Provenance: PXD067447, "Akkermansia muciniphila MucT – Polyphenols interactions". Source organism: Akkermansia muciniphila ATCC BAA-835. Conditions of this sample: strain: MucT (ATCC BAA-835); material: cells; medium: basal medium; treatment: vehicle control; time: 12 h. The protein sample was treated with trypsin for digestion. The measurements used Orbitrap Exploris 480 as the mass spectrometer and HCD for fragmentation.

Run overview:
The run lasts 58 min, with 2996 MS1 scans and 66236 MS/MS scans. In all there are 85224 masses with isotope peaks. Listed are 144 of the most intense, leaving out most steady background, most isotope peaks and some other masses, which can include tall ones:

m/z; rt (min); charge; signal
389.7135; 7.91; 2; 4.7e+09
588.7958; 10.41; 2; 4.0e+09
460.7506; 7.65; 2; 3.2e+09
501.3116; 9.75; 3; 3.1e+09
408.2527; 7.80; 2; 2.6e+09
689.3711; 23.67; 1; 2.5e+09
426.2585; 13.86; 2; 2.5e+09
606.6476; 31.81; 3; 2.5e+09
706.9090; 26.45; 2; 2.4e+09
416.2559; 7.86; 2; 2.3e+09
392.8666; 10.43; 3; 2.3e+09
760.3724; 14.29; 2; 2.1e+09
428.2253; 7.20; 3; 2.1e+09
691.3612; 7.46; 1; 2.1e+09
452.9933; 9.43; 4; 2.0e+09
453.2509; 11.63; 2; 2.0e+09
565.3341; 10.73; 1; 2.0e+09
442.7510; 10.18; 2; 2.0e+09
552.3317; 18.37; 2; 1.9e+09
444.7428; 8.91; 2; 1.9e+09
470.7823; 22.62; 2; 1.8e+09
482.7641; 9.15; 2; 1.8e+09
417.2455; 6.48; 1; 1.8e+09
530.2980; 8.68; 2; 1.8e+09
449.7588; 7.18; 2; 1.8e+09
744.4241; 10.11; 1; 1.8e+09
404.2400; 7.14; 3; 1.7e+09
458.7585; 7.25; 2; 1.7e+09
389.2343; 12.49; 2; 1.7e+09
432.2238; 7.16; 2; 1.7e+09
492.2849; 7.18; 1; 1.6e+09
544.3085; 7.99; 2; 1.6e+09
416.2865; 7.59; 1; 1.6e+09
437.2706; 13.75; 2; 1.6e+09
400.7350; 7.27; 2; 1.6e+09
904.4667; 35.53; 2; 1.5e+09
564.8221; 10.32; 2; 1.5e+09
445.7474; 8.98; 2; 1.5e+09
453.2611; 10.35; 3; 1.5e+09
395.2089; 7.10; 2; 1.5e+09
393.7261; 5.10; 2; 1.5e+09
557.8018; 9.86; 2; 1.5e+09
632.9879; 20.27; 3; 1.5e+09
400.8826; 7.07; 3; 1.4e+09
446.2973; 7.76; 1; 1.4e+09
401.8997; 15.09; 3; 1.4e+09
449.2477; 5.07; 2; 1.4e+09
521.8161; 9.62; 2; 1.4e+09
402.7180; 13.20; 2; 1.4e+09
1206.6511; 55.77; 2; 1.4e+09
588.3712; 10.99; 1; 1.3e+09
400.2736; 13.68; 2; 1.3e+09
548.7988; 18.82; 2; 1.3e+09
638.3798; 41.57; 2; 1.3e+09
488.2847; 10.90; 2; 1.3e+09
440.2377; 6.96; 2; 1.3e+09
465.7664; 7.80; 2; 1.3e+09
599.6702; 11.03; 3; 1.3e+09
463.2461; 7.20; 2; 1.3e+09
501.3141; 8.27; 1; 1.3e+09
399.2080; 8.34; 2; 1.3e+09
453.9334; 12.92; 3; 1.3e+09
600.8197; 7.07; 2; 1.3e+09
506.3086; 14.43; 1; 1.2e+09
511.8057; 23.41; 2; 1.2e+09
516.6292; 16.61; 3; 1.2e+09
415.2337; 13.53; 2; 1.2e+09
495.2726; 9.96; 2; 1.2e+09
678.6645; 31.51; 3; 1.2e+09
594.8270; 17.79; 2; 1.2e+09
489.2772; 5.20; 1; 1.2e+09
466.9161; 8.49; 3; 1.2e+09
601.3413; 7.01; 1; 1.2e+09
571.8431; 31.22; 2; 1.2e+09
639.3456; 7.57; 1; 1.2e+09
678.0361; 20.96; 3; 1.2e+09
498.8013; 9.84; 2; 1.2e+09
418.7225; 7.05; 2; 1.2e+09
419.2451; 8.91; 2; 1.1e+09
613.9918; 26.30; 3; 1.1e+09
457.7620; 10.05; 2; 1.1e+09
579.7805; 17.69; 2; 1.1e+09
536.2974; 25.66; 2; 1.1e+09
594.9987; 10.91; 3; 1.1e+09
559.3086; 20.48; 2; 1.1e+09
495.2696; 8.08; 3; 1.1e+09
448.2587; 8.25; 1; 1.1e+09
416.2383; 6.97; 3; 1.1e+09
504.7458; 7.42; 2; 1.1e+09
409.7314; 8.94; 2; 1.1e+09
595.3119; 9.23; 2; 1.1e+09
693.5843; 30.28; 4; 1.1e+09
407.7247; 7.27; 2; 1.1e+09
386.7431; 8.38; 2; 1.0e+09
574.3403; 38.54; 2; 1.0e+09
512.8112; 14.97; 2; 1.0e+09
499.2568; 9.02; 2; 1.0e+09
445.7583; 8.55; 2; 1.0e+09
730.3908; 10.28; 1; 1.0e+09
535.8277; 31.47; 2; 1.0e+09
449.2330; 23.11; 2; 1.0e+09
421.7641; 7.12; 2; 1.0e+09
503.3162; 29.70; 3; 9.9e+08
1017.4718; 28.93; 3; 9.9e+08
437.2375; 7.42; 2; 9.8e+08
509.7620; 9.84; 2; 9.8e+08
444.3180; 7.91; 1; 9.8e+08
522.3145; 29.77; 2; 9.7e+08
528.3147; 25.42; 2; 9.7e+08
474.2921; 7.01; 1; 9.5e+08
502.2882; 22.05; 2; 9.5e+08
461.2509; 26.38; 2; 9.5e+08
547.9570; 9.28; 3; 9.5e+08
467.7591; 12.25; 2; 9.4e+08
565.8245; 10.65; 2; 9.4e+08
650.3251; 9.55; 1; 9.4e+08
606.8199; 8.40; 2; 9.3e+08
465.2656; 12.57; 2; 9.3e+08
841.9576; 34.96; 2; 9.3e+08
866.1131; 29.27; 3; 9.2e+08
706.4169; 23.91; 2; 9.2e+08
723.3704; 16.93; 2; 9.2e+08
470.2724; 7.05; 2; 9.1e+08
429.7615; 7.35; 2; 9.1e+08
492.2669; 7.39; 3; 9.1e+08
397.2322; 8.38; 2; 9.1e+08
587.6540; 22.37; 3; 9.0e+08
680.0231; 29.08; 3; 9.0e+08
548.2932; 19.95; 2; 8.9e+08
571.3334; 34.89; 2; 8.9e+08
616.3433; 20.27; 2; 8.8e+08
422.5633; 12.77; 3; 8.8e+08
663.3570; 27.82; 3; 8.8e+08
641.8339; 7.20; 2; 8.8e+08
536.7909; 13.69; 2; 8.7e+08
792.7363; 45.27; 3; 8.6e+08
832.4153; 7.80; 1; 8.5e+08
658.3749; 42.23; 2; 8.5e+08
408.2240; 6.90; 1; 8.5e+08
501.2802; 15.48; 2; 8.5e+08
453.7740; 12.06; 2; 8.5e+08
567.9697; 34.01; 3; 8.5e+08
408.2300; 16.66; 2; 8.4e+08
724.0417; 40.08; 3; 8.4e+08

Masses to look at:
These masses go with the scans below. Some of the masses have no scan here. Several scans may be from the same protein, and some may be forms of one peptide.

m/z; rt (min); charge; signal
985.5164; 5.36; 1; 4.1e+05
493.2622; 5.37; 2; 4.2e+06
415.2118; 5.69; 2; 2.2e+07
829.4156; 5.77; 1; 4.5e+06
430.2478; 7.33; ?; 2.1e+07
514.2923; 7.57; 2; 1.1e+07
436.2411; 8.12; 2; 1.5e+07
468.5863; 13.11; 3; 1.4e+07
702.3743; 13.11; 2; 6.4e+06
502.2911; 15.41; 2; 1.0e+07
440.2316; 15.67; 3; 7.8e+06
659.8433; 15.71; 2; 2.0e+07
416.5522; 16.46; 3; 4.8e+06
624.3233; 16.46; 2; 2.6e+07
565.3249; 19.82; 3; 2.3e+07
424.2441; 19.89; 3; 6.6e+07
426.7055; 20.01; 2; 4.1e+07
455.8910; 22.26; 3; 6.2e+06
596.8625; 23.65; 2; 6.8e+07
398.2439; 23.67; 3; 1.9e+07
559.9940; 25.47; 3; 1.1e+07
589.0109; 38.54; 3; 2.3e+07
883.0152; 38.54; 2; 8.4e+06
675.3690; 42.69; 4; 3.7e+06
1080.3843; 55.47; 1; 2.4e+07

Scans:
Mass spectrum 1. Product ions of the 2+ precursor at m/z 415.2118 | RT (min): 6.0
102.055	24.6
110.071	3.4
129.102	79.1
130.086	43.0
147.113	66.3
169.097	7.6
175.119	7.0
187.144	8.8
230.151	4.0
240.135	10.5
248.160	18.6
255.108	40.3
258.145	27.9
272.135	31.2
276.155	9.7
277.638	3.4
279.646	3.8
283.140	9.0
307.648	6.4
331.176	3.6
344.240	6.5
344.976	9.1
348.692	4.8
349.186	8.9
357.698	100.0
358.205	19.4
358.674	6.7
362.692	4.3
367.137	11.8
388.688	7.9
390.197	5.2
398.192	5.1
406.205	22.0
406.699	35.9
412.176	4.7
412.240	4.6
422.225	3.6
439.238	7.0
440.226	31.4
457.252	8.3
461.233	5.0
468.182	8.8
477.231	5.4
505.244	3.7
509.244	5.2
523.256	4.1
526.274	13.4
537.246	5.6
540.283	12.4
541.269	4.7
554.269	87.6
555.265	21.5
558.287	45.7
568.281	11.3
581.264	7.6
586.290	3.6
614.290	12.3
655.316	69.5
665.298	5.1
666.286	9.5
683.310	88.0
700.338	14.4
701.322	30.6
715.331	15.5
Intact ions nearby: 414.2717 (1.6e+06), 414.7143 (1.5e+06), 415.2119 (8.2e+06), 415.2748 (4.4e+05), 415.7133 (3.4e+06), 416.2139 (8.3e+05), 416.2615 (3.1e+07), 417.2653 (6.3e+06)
Top candidate: DRPANEK
Reliability: 0.99
Protein: Proline--tRNA ligase (proS, B2UL92)
Peaks accounted for: 147.113 = y1; 276.155 = y2; 390.197 = y3; 461.233 = y4; 558.287 = y5; 279.646 = y5 2+; 357.698 = y6 2+; 272.135 = b2; 440.226 = b4; 554.269 = b5; 277.638 = b5 2+; 683.310 = b6; 129.102 = y1-H2O; 130.086 = y1-NH3; 258.145 = y2-H2O; 348.692 = y6-H2O 2+; 349.186 = y6-NH3 2+; 255.108 = b2-NH3; 537.246 = b5-NH3; 665.298 = b6-H2O; 666.286 = b6-NH3; 526.274 = a5; 655.316 = a6; 406.205 = p-H2O 2+; 406.699 = p-NH3 2+; 169.097 = internal-PA; 283.140 = internal-PAN; 439.238 = internal-RPAN; 102.055 = imm. E

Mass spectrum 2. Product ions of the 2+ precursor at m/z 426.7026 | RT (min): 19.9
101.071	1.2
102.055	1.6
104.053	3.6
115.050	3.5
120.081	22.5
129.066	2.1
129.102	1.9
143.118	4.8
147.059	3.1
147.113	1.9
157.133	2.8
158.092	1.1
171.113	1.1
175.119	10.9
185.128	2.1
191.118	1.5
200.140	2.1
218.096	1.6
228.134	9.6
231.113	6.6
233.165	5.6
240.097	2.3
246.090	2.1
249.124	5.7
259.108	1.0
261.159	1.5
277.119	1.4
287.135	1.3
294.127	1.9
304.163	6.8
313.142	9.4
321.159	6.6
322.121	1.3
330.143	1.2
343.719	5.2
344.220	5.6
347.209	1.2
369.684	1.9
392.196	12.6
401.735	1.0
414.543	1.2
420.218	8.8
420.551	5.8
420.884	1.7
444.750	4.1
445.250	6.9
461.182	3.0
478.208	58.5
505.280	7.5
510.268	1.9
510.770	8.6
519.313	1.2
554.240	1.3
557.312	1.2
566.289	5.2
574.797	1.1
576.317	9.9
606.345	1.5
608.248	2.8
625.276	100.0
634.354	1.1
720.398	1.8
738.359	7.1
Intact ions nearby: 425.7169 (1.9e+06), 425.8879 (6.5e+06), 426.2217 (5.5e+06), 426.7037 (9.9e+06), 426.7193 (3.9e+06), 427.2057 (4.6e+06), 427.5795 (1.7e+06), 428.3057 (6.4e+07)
Top candidate: unidentified

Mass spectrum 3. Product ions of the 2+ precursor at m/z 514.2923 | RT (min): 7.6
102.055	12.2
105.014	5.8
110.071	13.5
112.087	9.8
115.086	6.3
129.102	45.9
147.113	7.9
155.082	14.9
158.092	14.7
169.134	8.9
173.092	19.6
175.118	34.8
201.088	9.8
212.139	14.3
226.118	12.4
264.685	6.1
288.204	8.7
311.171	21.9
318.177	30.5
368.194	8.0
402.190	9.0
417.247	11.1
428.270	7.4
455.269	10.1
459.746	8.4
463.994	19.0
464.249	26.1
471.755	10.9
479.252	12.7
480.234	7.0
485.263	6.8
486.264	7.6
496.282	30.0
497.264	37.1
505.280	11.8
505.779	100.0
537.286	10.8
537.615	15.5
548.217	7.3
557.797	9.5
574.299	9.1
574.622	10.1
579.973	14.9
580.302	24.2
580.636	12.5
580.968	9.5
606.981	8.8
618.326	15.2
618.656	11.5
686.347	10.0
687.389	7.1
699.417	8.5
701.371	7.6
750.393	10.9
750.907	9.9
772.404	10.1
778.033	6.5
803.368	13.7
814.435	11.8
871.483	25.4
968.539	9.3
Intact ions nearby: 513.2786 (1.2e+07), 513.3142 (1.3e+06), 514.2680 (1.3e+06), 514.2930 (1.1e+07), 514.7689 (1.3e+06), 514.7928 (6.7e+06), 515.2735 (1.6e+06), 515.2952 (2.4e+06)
Top candidate: RVAQLNNGR
Reliability: 0.98
Protein: DNA-directed RNA polymerase, omega subunit (Amuc_1577, B2ULL0)
Peaks accounted for: 175.118 = y1; 701.371 = y6; 772.404 = y7; 871.483 = y8; 455.269 = b4; 158.092 = y1-NH3; 505.280 = p-H2O 2+; 505.779 = p-NH3 2+; 112.087 = imm. R-NH3

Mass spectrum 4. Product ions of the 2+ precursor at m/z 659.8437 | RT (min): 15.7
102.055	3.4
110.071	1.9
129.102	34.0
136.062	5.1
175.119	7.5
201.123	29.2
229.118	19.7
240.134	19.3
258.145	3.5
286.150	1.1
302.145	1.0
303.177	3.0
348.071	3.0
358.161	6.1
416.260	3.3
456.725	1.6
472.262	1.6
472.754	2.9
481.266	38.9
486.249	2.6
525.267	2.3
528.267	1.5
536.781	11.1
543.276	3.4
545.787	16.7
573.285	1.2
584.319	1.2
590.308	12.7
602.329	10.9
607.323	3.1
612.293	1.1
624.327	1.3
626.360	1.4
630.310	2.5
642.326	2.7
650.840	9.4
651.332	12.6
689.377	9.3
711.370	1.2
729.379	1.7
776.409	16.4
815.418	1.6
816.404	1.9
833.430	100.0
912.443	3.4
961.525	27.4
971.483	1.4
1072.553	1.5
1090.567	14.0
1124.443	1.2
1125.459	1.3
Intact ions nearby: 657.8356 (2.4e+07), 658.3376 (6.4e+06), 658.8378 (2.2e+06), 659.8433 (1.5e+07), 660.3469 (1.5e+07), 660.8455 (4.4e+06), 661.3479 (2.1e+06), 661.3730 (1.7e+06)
Top candidate: DLEKGSVC[Propionamide]LQR
Reliability: 0.90
Protein: Proline--tRNA ligase (proS, B2UL92)
Peaks accounted for: 175.119 = y1; 303.177 = y2; 416.260 = y3; 590.308 = y4; 689.377 = y5; 776.409 = y6; 833.430 = y7; 961.525 = y8; 481.266 = y8 2+; 1090.567 = y9; 545.787 = y9 2+; 602.329 = y10 2+; 229.118 = b2; 358.161 = b3; 543.276 = b5; 630.310 = b6; 729.379 = b7; 286.150 = y2-NH3; 573.285 = y4-NH3; 815.418 = y7-H2O; 816.404 = y7-NH3; 472.262 = y8-H2O 2+; 472.754 = y8-NH3 2+; 1072.553 = y9-H2O; 536.781 = y9-H2O 2+; 525.267 = b5-H2O; 612.293 = b6-H2O; 711.370 = b7-H2O; 201.123 = a2; 650.840 = p-H2O 2+; 651.332 = p-NH3 2+; 240.134 = internal-EK-H2O; 258.145 = internal-EK; 102.055 = imm. E

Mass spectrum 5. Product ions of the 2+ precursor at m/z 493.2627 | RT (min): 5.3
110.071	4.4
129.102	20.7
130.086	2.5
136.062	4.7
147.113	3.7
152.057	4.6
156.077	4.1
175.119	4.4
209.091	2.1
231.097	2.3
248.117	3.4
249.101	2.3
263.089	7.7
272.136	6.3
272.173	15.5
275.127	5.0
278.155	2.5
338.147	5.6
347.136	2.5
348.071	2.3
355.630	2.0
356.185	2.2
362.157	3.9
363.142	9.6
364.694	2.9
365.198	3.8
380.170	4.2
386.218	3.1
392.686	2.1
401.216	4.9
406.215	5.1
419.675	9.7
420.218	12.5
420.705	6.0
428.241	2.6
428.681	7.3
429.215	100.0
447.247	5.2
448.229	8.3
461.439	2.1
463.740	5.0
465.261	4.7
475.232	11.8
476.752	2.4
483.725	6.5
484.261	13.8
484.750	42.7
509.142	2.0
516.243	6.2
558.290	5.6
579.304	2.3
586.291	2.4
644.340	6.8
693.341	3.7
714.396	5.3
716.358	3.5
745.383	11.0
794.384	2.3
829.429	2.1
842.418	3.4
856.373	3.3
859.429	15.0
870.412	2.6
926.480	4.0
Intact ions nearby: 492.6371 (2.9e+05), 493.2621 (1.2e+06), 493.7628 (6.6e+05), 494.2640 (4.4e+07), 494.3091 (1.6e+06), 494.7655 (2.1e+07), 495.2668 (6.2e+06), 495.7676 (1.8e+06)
Against scan 1, the neutral mass is about 156.10 Da heavier. Recurring here: scan 1's y1 and y5. Shifted by that mass: that scan's b2 to 428.241 (b3 here).
Top candidate: RDRPANEK
Reliability: 0.98
Protein: Proline--tRNA ligase (proS, B2UL92)
Peaks accounted for: 147.113 = y1; 558.290 = y5; 714.396 = y6; 829.429 = y7; 272.136 = b2; 428.241 = b3; 420.218 = b7 2+; 129.102 = y1-H2O; 130.086 = y1-NH3; 406.215 = y7-H2O 2+; 579.304 = b5-NH3; 693.341 = b6-NH3; 484.261 = p-H2O 2+; 484.750 = p-NH3 2+

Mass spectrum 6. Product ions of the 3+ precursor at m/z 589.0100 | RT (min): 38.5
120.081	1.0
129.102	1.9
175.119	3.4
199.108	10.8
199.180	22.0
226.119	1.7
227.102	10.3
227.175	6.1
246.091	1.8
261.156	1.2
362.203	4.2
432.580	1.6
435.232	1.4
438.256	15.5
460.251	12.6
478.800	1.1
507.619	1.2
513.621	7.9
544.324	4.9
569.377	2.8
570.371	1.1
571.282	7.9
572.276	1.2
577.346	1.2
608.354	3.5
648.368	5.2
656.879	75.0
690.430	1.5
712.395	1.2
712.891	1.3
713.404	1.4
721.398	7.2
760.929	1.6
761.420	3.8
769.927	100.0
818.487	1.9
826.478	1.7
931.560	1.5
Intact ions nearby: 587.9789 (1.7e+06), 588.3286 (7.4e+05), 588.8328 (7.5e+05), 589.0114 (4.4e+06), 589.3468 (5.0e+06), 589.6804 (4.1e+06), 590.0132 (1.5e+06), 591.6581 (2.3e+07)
Top candidate: IIPEPQMLINVVSRR
Reliability: 0.99
Protein: DNA-directed RNA polymerase, omega subunit (Amuc_1577, B2ULL0)
Peaks accounted for: 175.119 = y1; 478.800 = y8 2+; 544.324 = y9 2+; 608.354 = y10 2+; 656.879 = y11 2+; 721.398 = y12 2+; 769.927 = y13 2+; 513.621 = y13 3+; 826.478 = y14 2+; 227.175 = b2; 713.404 = y6-NH3; 648.368 = y11-NH3 2+; 712.395 = y12-H2O 2+; 712.891 = y12-NH3 2+; 760.929 = y13-H2O 2+; 761.420 = y13-NH3 2+; 199.180 = a2; 199.108 = internal-PE-CO; 226.119 = internal-PQ; 227.102 = internal-PE

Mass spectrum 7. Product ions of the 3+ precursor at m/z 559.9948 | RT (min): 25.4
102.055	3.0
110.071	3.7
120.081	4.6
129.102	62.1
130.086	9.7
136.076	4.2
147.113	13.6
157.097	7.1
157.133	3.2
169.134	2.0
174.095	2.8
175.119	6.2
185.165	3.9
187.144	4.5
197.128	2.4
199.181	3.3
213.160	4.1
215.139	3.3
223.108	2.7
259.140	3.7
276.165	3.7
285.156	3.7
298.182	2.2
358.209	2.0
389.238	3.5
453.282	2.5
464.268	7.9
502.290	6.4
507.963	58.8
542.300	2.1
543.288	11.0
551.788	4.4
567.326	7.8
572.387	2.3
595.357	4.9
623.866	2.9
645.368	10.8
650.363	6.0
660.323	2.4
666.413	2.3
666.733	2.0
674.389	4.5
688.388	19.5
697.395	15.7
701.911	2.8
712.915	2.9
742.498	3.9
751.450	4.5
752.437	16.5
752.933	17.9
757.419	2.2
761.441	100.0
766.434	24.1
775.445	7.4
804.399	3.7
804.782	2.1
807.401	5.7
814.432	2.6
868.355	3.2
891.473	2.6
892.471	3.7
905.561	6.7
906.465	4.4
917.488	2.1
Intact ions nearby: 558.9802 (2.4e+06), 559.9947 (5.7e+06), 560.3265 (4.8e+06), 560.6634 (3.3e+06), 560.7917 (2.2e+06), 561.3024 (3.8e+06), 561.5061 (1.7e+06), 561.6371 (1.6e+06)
Top candidate: GVPVRLEIGPRDLEK
Reliability: 0.99
Protein: Proline--tRNA ligase (proS, B2UL92)
Peaks accounted for: 147.113 = y1; 389.238 = y3; 757.419 = y6; 814.432 = y7; 464.268 = y8 2+; 712.915 = y12 2+; 761.441 = y13 2+; 507.963 = y13 3+; 157.097 = b2; 751.450 = b7; 645.368 = b12 2+; 701.911 = b13 2+; 766.434 = b14 2+; 130.086 = y1-NH3; 752.437 = y13-H2O 2+; 752.933 = y13-NH3 2+; 129.102 = a2; 169.134 = internal-VP-CO; 197.128 = internal-VP; 595.357 = internal-PVRLE; 102.055 = imm. E

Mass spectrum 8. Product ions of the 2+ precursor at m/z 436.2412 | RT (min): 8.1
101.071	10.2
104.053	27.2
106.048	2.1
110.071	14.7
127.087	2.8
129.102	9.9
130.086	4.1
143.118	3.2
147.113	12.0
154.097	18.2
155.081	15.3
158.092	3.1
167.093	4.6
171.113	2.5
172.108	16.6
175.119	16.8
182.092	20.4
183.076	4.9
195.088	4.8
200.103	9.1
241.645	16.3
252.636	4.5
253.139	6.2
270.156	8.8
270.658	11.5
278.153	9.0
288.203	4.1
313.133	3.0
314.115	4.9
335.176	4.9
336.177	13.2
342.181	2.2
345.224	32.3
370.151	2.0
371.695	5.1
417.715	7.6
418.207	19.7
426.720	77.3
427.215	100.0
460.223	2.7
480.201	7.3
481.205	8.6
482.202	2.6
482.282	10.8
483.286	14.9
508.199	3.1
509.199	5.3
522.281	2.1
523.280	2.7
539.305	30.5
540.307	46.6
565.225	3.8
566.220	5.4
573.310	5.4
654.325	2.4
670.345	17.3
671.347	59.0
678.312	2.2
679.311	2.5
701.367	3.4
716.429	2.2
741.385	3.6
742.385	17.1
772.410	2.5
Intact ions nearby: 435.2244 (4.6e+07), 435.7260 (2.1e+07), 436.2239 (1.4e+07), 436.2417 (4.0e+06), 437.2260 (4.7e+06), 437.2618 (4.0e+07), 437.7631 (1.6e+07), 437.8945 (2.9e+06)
Relative to scan 3, this peptide measures about 156.10 Da lighter. Shared peaks include scan 3's y1, y6 and y7.
Top candidate: VAQLNNGR
Reliability: 0.90
Protein: DNA-directed RNA polymerase, omega subunit (Amuc_1577, B2ULL0)
Peaks accounted for: 175.119 = y1; 460.223 = y4; 573.310 = y5; 701.367 = y6; 772.410 = y7; 171.113 = b2; 158.092 = y1-NH3; 143.118 = a2; 101.071 = imm. Q
Further peaks fit a co-eluting peptide: QAMGHGLR (2+, m/z 435.22): 200.103 = b2; 288.203 = y2; 345.224 = y3; 482.282 = y4; 539.305 = y5; 670.345 = y6; 741.385 = y7

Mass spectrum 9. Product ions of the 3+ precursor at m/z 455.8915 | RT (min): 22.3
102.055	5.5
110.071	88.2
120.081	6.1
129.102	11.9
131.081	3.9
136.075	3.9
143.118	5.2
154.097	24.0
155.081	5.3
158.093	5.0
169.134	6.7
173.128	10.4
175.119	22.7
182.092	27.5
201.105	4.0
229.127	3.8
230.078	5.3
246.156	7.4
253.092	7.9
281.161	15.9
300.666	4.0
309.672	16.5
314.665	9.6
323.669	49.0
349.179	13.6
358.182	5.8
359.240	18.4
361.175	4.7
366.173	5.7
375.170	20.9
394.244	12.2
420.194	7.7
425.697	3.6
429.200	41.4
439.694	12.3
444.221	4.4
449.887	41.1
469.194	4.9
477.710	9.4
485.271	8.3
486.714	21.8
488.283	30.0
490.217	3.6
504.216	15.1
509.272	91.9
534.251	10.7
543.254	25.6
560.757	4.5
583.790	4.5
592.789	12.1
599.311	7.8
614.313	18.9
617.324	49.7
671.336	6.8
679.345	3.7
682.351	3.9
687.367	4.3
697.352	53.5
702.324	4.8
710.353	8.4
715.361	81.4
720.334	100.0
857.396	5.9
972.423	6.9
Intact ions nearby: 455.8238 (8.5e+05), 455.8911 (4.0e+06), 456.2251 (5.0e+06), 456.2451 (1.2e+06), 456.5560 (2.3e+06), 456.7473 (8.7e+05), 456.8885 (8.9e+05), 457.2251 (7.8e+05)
Top candidate: unidentified

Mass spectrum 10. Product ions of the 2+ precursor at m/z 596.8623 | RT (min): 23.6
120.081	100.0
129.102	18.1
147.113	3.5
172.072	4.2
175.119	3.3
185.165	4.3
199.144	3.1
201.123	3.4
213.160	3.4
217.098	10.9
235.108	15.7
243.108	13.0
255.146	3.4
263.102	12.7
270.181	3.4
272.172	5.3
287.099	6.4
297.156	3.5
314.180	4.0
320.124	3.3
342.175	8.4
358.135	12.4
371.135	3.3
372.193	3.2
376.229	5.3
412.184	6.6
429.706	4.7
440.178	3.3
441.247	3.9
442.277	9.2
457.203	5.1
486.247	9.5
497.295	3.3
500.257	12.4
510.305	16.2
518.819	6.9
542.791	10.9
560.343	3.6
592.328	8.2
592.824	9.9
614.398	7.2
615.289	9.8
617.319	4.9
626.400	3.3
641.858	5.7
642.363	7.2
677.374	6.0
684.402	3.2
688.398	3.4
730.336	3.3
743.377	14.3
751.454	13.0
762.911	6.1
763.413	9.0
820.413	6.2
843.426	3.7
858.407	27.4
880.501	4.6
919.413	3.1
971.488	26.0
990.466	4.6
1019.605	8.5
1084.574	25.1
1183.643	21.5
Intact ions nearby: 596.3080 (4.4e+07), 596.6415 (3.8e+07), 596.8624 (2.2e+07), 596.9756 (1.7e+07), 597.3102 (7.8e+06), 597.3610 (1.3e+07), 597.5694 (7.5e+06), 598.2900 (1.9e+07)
Compared with scan 7, the neutral mass is about 485.25 Da lighter. Shared peaks include scan 7's b7. Shifted by that mass, divided by the ion's charge: scan 7's y6 to 272.172 (y2 here), y13 2+ to 518.819 (y9 2+ here).
Top candidate: GVPVRLEIGPR
Reliability: 0.99
Protein: Proline--tRNA ligase (proS, B2UL92)
Peaks accounted for: 175.119 = y1; 272.172 = y2; 442.277 = y4; 684.402 = y6; 518.819 = y9 2+; 751.454 = b7; 376.229 = b7 2+; 255.146 = y2-NH3; 1019.605 = y9-NH3; 510.305 = y9-NH3 2+; 129.102 = a2
Further peaks fit a co-eluting peptide: FDGNAVVIIDKDNNPR (3+, m/z 596.31): 263.102 = b2; 320.124 = b3; 500.257 = y4; 615.289 = y5; 743.377 = y6; 858.407 = y7; 971.488 = y8; 1084.574 = y9; 1183.643 = y10

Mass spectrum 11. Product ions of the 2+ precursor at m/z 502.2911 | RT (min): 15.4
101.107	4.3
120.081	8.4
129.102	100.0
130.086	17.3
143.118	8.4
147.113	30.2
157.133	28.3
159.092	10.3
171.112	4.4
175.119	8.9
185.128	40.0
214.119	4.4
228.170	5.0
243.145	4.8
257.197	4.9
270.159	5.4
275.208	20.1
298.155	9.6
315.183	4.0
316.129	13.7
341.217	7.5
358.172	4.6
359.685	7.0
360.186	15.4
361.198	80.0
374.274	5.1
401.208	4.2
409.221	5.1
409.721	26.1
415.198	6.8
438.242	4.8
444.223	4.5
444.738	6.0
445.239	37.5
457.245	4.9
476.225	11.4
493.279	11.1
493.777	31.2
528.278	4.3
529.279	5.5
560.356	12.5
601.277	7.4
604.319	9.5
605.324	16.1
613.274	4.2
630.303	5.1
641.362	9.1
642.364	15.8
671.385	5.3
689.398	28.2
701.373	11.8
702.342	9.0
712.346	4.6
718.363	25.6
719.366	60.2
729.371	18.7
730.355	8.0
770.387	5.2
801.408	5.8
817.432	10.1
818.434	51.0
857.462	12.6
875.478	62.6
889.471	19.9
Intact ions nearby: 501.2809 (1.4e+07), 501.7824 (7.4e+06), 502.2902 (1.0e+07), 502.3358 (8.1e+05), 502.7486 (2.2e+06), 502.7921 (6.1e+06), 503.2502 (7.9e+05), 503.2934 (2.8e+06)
Top candidate: KWEWVKK
Reliability: 0.99
Protein: Proline--tRNA ligase (proS, B2UL92)
Peaks accounted for: 147.113 = y1; 275.208 = y2; 374.274 = y3; 560.356 = y4; 689.398 = y5; 875.478 = y6; 438.242 = y6 2+; 315.183 = b2; 444.223 = b3; 630.303 = b4; 729.371 = b5; 857.462 = b6; 129.102 = y1-H2O; 130.086 = y1-NH3; 257.197 = y2-H2O; 671.385 = y5-H2O; 298.155 = b2-NH3; 613.274 = b4-NH3; 712.346 = b5-NH3; 101.107 = a1; 701.373 = a5; 493.279 = p-H2O 2+; 493.777 = p-NH3 2+; 415.198 = internal-EWV; 601.277 = internal-WEWV; 159.092 = imm. W
Further peaks fit a co-eluting peptide: LAVNKDWR (2+, m/z 501.28): 175.119 = y1; 185.128 = b2; 361.198 = y2; 476.225 = y3; 604.319 = y4; 641.362 = b6; 718.363 = y5; 817.432 = y6

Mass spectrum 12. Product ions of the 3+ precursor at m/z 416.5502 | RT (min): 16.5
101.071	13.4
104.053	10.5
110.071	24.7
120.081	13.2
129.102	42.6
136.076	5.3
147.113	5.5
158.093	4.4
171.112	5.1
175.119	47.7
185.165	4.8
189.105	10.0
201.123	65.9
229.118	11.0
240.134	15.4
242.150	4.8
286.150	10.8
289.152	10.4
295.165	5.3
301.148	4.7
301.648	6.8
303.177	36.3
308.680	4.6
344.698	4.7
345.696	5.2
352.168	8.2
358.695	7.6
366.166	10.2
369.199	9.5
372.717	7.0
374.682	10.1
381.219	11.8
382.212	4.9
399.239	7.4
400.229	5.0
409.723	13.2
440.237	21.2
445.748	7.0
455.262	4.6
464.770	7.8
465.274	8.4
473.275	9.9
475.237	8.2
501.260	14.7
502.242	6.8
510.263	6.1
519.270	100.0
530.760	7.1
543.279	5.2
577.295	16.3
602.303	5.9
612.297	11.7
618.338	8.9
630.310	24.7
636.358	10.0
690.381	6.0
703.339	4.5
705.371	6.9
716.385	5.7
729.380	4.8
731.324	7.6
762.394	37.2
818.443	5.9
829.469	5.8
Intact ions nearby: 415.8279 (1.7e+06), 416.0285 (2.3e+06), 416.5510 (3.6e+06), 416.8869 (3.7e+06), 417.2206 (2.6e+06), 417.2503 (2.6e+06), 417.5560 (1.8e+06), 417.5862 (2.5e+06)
Compared with scan 4, this peptide measures about 71.04 Da lighter. The peaks in common include scan 4's b2, b5, b6, b7, y1 and y2. Moved by the same mass, divided by the ion's charge: that scan's y4 to 519.270, y5 to 618.338, y6 to 705.371, y7 to 762.394, y8 2+ to 445.748.
Top candidate: DLEKGSVCLQR
Reliability: 0.90
Protein: Proline--tRNA ligase (proS, B2UL92)
Peaks accounted for: 175.119 = y1; 303.177 = y2; 519.270 = y4; 618.338 = y5; 705.371 = y6; 762.394 = y7; 445.748 = y8 2+; 510.263 = y9 2+; 229.118 = b2; 543.279 = b5; 630.310 = b6; 729.380 = b7; 158.093 = y1-NH3; 286.150 = y2-NH3; 399.239 = y3-NH3; 502.242 = y4-NH3; 501.260 = y9-H2O 2+; 612.297 = b6-H2O; 201.123 = a2; 242.150 = internal-LQ; 101.071 = imm. Q
Further peaks fit a co-eluting peptide: KHDHVVLVPTMGALHAGHR (5+, m/z 415.83): 369.199 = y3; 440.237 = y4; 577.295 = y5; 690.381 = y6; 716.385 = b6; 818.443 = y8; 829.469 = b7

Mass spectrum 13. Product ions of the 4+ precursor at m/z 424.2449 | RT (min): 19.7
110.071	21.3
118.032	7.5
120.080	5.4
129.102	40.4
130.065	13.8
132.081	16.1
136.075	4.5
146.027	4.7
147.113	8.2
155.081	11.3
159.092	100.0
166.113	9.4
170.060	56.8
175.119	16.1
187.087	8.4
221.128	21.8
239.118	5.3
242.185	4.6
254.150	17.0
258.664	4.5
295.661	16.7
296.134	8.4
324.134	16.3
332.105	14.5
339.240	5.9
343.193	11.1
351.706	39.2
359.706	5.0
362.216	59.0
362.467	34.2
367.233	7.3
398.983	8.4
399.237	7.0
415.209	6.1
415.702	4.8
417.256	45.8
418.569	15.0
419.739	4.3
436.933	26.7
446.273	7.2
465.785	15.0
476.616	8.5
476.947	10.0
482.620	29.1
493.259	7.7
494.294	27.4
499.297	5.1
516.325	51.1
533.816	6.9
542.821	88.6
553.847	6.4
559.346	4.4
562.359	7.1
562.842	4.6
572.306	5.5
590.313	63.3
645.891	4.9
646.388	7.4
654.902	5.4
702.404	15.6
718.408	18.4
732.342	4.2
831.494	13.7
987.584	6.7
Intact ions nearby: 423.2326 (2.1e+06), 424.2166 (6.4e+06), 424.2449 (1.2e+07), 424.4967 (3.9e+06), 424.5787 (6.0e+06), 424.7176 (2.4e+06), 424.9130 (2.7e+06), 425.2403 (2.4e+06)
Top candidate: TFHGQPLRVLVDRR
Reliability: 0.90
Protein: Proline--tRNA ligase (proS, B2UL92)
Peaks accounted for: 175.119 = y1; 166.113 = y2 2+; 562.359 = y9 2+; 654.902 = y11 2+; 436.933 = y11 3+; 482.620 = y12 3+; 362.216 = y12 4+; 398.983 = y13 4+; 553.847 = y9-NH3 2+; 645.891 = y11-H2O 2+; 646.388 = y11-NH3 2+; 221.128 = a2; 419.739 = p-H2O 4+; 110.071 = imm. H; 120.080 = imm. F; 362.467 = y12 4+ iso1; 399.237 = y13 4+ iso1
Further peaks fit a co-eluting peptide: WPGVIKPGTTSK (3+, m/z 424.24): 147.113 = y1; 493.259 = y5; 590.313 = y6; 718.408 = y7; 831.494 = y8; 987.584 = y10

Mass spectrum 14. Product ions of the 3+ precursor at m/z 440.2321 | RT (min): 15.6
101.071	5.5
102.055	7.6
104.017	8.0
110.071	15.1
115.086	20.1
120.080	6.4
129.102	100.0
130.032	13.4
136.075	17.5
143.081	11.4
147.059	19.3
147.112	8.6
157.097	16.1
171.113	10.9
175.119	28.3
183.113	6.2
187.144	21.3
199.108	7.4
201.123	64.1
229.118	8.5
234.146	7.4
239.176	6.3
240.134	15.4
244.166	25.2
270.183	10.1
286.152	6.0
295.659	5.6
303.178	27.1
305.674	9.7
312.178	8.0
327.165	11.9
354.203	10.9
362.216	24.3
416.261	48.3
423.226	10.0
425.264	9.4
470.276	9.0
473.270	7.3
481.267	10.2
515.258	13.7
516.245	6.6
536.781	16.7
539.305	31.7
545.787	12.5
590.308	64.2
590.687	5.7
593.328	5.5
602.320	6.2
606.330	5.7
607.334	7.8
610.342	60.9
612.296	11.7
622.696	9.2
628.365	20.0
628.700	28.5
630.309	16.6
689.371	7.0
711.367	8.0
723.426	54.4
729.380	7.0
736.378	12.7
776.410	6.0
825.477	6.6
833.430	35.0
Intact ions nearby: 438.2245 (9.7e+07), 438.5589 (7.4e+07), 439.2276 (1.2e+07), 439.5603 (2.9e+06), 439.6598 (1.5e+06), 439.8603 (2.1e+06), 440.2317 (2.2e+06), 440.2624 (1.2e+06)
Same neutral mass as scan 4, at another charge and at about the same time. Shared peaks include that scan's y2, y3, y4, y5, y6, y7, y8 2+ and y9 2+.
Top candidate: DLEKGSVC[Propionamide]LQR
Reliability: 0.90
Protein: Proline--tRNA ligase (proS, B2UL92)
Peaks accounted for: 175.119 = y1; 303.178 = y2; 416.261 = y3; 590.308 = y4; 295.659 = y4 2+; 689.371 = y5; 776.410 = y6; 833.430 = y7; 481.267 = y8 2+; 545.787 = y9 2+; 229.118 = b2; 630.309 = b6; 729.380 = b7; 286.152 = y2-NH3; 536.781 = y9-H2O 2+; 593.328 = y10-H2O 2+; 612.296 = b6-H2O; 711.367 = b7-H2O; 201.123 = a2; 101.071 = imm. Q; 102.055 = imm. E

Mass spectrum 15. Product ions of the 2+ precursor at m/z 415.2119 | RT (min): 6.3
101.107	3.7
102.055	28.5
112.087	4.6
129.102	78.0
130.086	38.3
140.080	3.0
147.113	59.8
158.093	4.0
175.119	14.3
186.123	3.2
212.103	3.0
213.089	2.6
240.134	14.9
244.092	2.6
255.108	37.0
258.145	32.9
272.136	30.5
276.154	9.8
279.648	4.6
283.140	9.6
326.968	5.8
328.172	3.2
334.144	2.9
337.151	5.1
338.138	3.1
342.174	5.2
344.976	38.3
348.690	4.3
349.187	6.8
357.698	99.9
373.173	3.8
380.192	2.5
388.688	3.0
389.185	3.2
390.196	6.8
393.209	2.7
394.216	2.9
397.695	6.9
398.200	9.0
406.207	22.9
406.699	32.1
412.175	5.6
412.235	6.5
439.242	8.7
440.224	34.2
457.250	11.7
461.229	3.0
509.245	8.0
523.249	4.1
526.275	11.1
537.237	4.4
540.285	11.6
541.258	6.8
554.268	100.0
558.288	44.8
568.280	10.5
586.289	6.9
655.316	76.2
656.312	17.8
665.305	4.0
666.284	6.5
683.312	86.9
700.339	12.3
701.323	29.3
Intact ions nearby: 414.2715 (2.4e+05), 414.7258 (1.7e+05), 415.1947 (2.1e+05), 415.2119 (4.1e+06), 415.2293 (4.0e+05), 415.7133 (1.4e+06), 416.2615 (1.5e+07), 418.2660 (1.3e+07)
The same precursor as scan 1 and at about the same time. The peaks in common include that scan's b5, b6, y1, y2, y3, y5, y5 2+ and y6 2+.
Top candidate: DRPANEK
Reliability: 0.99
Protein: Proline--tRNA ligase (proS, B2UL92)
Peaks accounted for: 147.113 = y1; 276.154 = y2; 390.196 = y3; 558.288 = y5; 279.648 = y5 2+; 357.698 = y6 2+; 272.136 = b2; 440.224 = b4; 554.268 = b5; 683.312 = b6; 129.102 = y1-H2O; 130.086 = y1-NH3; 258.145 = y2-H2O; 373.173 = y3-NH3; 541.258 = y5-NH3; 348.690 = y6-H2O 2+; 349.187 = y6-NH3 2+; 255.108 = b2-NH3; 212.103 = b4-NH3 2+; 537.237 = b5-NH3; 665.305 = b6-H2O; 666.284 = b6-NH3; 526.275 = a5; 655.316 = a6; 406.207 = p-H2O 2+; 406.699 = p-NH3 2+; 244.092 = internal-NE; 283.140 = internal-PAN; 439.242 = internal-RPAN; 101.107 = imm. K; 102.055 = imm. E; 112.087 = imm. R-NH3

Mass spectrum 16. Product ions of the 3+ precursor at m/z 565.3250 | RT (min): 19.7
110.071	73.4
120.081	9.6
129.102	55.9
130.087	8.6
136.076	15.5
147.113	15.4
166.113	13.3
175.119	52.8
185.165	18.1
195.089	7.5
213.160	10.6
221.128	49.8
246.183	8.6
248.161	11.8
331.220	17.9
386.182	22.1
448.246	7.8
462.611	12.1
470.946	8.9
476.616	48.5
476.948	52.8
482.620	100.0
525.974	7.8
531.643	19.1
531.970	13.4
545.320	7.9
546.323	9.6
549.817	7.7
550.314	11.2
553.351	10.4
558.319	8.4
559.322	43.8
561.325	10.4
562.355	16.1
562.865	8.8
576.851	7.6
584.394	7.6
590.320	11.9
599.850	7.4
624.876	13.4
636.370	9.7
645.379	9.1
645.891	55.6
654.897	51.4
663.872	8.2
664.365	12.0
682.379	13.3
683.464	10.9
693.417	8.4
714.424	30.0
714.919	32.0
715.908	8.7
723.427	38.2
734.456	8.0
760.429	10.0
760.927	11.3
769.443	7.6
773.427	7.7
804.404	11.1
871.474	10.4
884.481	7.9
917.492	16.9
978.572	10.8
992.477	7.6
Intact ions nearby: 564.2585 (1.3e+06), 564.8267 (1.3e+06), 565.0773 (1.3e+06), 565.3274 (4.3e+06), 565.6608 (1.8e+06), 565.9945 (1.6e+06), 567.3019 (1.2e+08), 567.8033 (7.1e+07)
The same neutral mass as scan 13, at another charge and at about the same time. Shared peaks include scan 13's y1, y2 2+, y9 2+, y11 2+ and y12 3+.
Top candidate: TFHGQPLRVLVDRR
Reliability: 0.99
Protein: Proline--tRNA ligase (proS, B2UL92)
Peaks accounted for: 175.119 = y1; 331.220 = y2; 166.113 = y2 2+; 545.320 = y4; 562.355 = y9 2+; 654.897 = y11 2+; 723.427 = y12 2+; 482.620 = y12 3+; 531.643 = y13 3+; 386.182 = b3; 682.379 = b12 2+; 760.429 = b13 2+; 553.351 = y9-H2O 2+; 645.891 = y11-H2O 2+; 714.424 = y12-H2O 2+; 714.919 = y12-NH3 2+; 221.128 = a2; 559.322 = p-H2O 3+; 185.165 = internal-VL-CO; 195.089 = internal-HG; 213.160 = internal-VL; 110.071 = imm. H; 120.081 = imm. F; 760.927 = b13 2+ iso1

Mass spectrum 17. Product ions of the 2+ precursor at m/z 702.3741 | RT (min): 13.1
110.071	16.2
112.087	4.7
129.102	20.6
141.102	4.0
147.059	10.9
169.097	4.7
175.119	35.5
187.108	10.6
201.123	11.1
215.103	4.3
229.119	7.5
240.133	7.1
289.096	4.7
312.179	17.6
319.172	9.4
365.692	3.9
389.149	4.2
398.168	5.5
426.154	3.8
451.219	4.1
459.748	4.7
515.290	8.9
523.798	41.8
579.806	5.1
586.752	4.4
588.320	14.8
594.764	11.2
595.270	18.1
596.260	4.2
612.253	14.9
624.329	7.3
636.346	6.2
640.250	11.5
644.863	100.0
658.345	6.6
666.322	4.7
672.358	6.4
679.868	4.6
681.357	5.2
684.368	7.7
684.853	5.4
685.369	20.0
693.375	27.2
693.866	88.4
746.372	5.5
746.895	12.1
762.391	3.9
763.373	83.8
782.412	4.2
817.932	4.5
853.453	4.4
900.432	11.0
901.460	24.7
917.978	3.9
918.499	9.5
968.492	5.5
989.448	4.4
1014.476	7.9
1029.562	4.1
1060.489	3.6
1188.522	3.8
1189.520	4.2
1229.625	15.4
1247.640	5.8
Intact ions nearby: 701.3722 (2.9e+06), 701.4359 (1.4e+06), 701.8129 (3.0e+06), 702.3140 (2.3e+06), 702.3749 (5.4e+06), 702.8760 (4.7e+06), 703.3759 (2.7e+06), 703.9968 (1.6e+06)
Compared with scan 12, this peptide measures about 156.10 Da heavier. The peaks in common include that scan's b2 and y1. Moved by the same mass, divided by the ion's charge: scan 12's y7 to 918.499 (y8 here), y8 2+ to 523.798 (y9 2+ here), y9 2+ to 588.320 (y10 2+ here).
Top candidate: DLEKGSVCLQRR
Reliability: 0.90
Protein: Proline--tRNA ligase (proS, B2UL92)
Peaks accounted for: 175.119 = y1; 918.499 = y8; 459.748 = y8 2+; 523.798 = y9 2+; 588.320 = y10 2+; 644.863 = y11 2+; 229.119 = b2; 1229.625 = b11; 658.345 = y5-NH3; 901.460 = y8-NH3; 1029.562 = y9-NH3; 515.290 = y9-NH3 2+; 579.806 = y10-NH3 2+; 636.346 = y11-NH3 2+; 201.123 = a2; 693.375 = p-H2O 2+; 693.866 = p-NH3 2+; 169.097 = internal-SV-H2O; 187.108 = internal-SV; 112.087 = imm. R-NH3

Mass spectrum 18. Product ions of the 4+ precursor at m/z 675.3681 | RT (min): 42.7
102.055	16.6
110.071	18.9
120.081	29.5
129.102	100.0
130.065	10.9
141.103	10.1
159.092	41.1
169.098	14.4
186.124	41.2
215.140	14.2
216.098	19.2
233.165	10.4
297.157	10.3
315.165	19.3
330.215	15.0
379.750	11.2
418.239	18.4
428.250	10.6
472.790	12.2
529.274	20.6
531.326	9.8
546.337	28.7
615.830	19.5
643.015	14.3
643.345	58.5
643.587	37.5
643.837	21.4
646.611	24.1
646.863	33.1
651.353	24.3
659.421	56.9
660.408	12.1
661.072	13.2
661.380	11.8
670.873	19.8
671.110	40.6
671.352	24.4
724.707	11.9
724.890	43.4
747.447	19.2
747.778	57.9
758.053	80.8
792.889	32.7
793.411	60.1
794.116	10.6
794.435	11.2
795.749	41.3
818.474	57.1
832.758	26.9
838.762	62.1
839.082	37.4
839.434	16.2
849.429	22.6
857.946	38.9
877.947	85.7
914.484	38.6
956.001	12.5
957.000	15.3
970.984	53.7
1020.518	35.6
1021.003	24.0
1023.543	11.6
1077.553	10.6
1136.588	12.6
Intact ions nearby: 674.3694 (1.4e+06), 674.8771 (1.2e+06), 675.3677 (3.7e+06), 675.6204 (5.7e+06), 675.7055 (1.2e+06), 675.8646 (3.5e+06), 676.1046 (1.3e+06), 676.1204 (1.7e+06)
Top candidate: unidentified

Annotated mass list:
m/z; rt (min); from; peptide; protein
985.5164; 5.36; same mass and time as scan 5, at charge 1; RDRPANEK; proS
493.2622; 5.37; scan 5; RDRPANEK; proS
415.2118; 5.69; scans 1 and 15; DRPANEK; proS
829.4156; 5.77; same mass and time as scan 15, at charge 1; DRPANEK; proS
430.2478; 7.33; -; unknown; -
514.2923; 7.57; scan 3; RVAQLNNGR; DNA-directed RNA polymerase, omega subunit (B2ULL0)
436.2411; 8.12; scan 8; VAQLNNGR; DNA-directed RNA polymerase, omega subunit (B2ULL0)
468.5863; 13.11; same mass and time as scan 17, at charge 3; DLEKGSVCLQRR; proS
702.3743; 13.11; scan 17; DLEKGSVCLQRR; proS
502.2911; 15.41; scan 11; KWEWVKK; proS
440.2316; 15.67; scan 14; DLEKGSVC[Propionamide]LQR; proS
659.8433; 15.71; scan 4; DLEKGSVC[Propionamide]LQR; proS
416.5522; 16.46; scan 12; DLEKGSVCLQR; proS
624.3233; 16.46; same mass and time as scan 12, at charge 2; DLEKGSVCLQR; proS
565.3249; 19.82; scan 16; TFHGQPLRVLVDRR; proS
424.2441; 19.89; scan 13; TFHGQPLRVLVDRR; proS
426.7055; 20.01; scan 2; unknown; -
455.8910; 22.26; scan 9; unknown; -
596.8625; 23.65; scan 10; GVPVRLEIGPR; proS
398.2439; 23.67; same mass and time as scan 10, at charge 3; GVPVRLEIGPR; proS
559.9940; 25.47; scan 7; GVPVRLEIGPRDLEK; proS
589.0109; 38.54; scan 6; IIPEPQMLINVVSRR; DNA-directed RNA polymerase, omega subunit (B2ULL0)
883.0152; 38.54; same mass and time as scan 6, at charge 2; IIPEPQMLINVVSRR; DNA-directed RNA polymerase, omega subunit (B2ULL0)
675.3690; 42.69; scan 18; unknown; -
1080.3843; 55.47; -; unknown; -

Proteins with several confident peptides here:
- Scans 1, 4, 5, 7, 10, 11, 12, 13, 14, 15, 16 and 17: 8 peptides of Proline--tRNA ligase (proS, B2UL92). These scans cover residues 337-350 and 358-394 of its 506 residues.
- Scans 3, 6 and 8: 3 peptides of DNA-directed RNA polymerase, omega subunit (Amuc_1577, B2ULL0). These scans cover residues 12-34 of its 73 residues.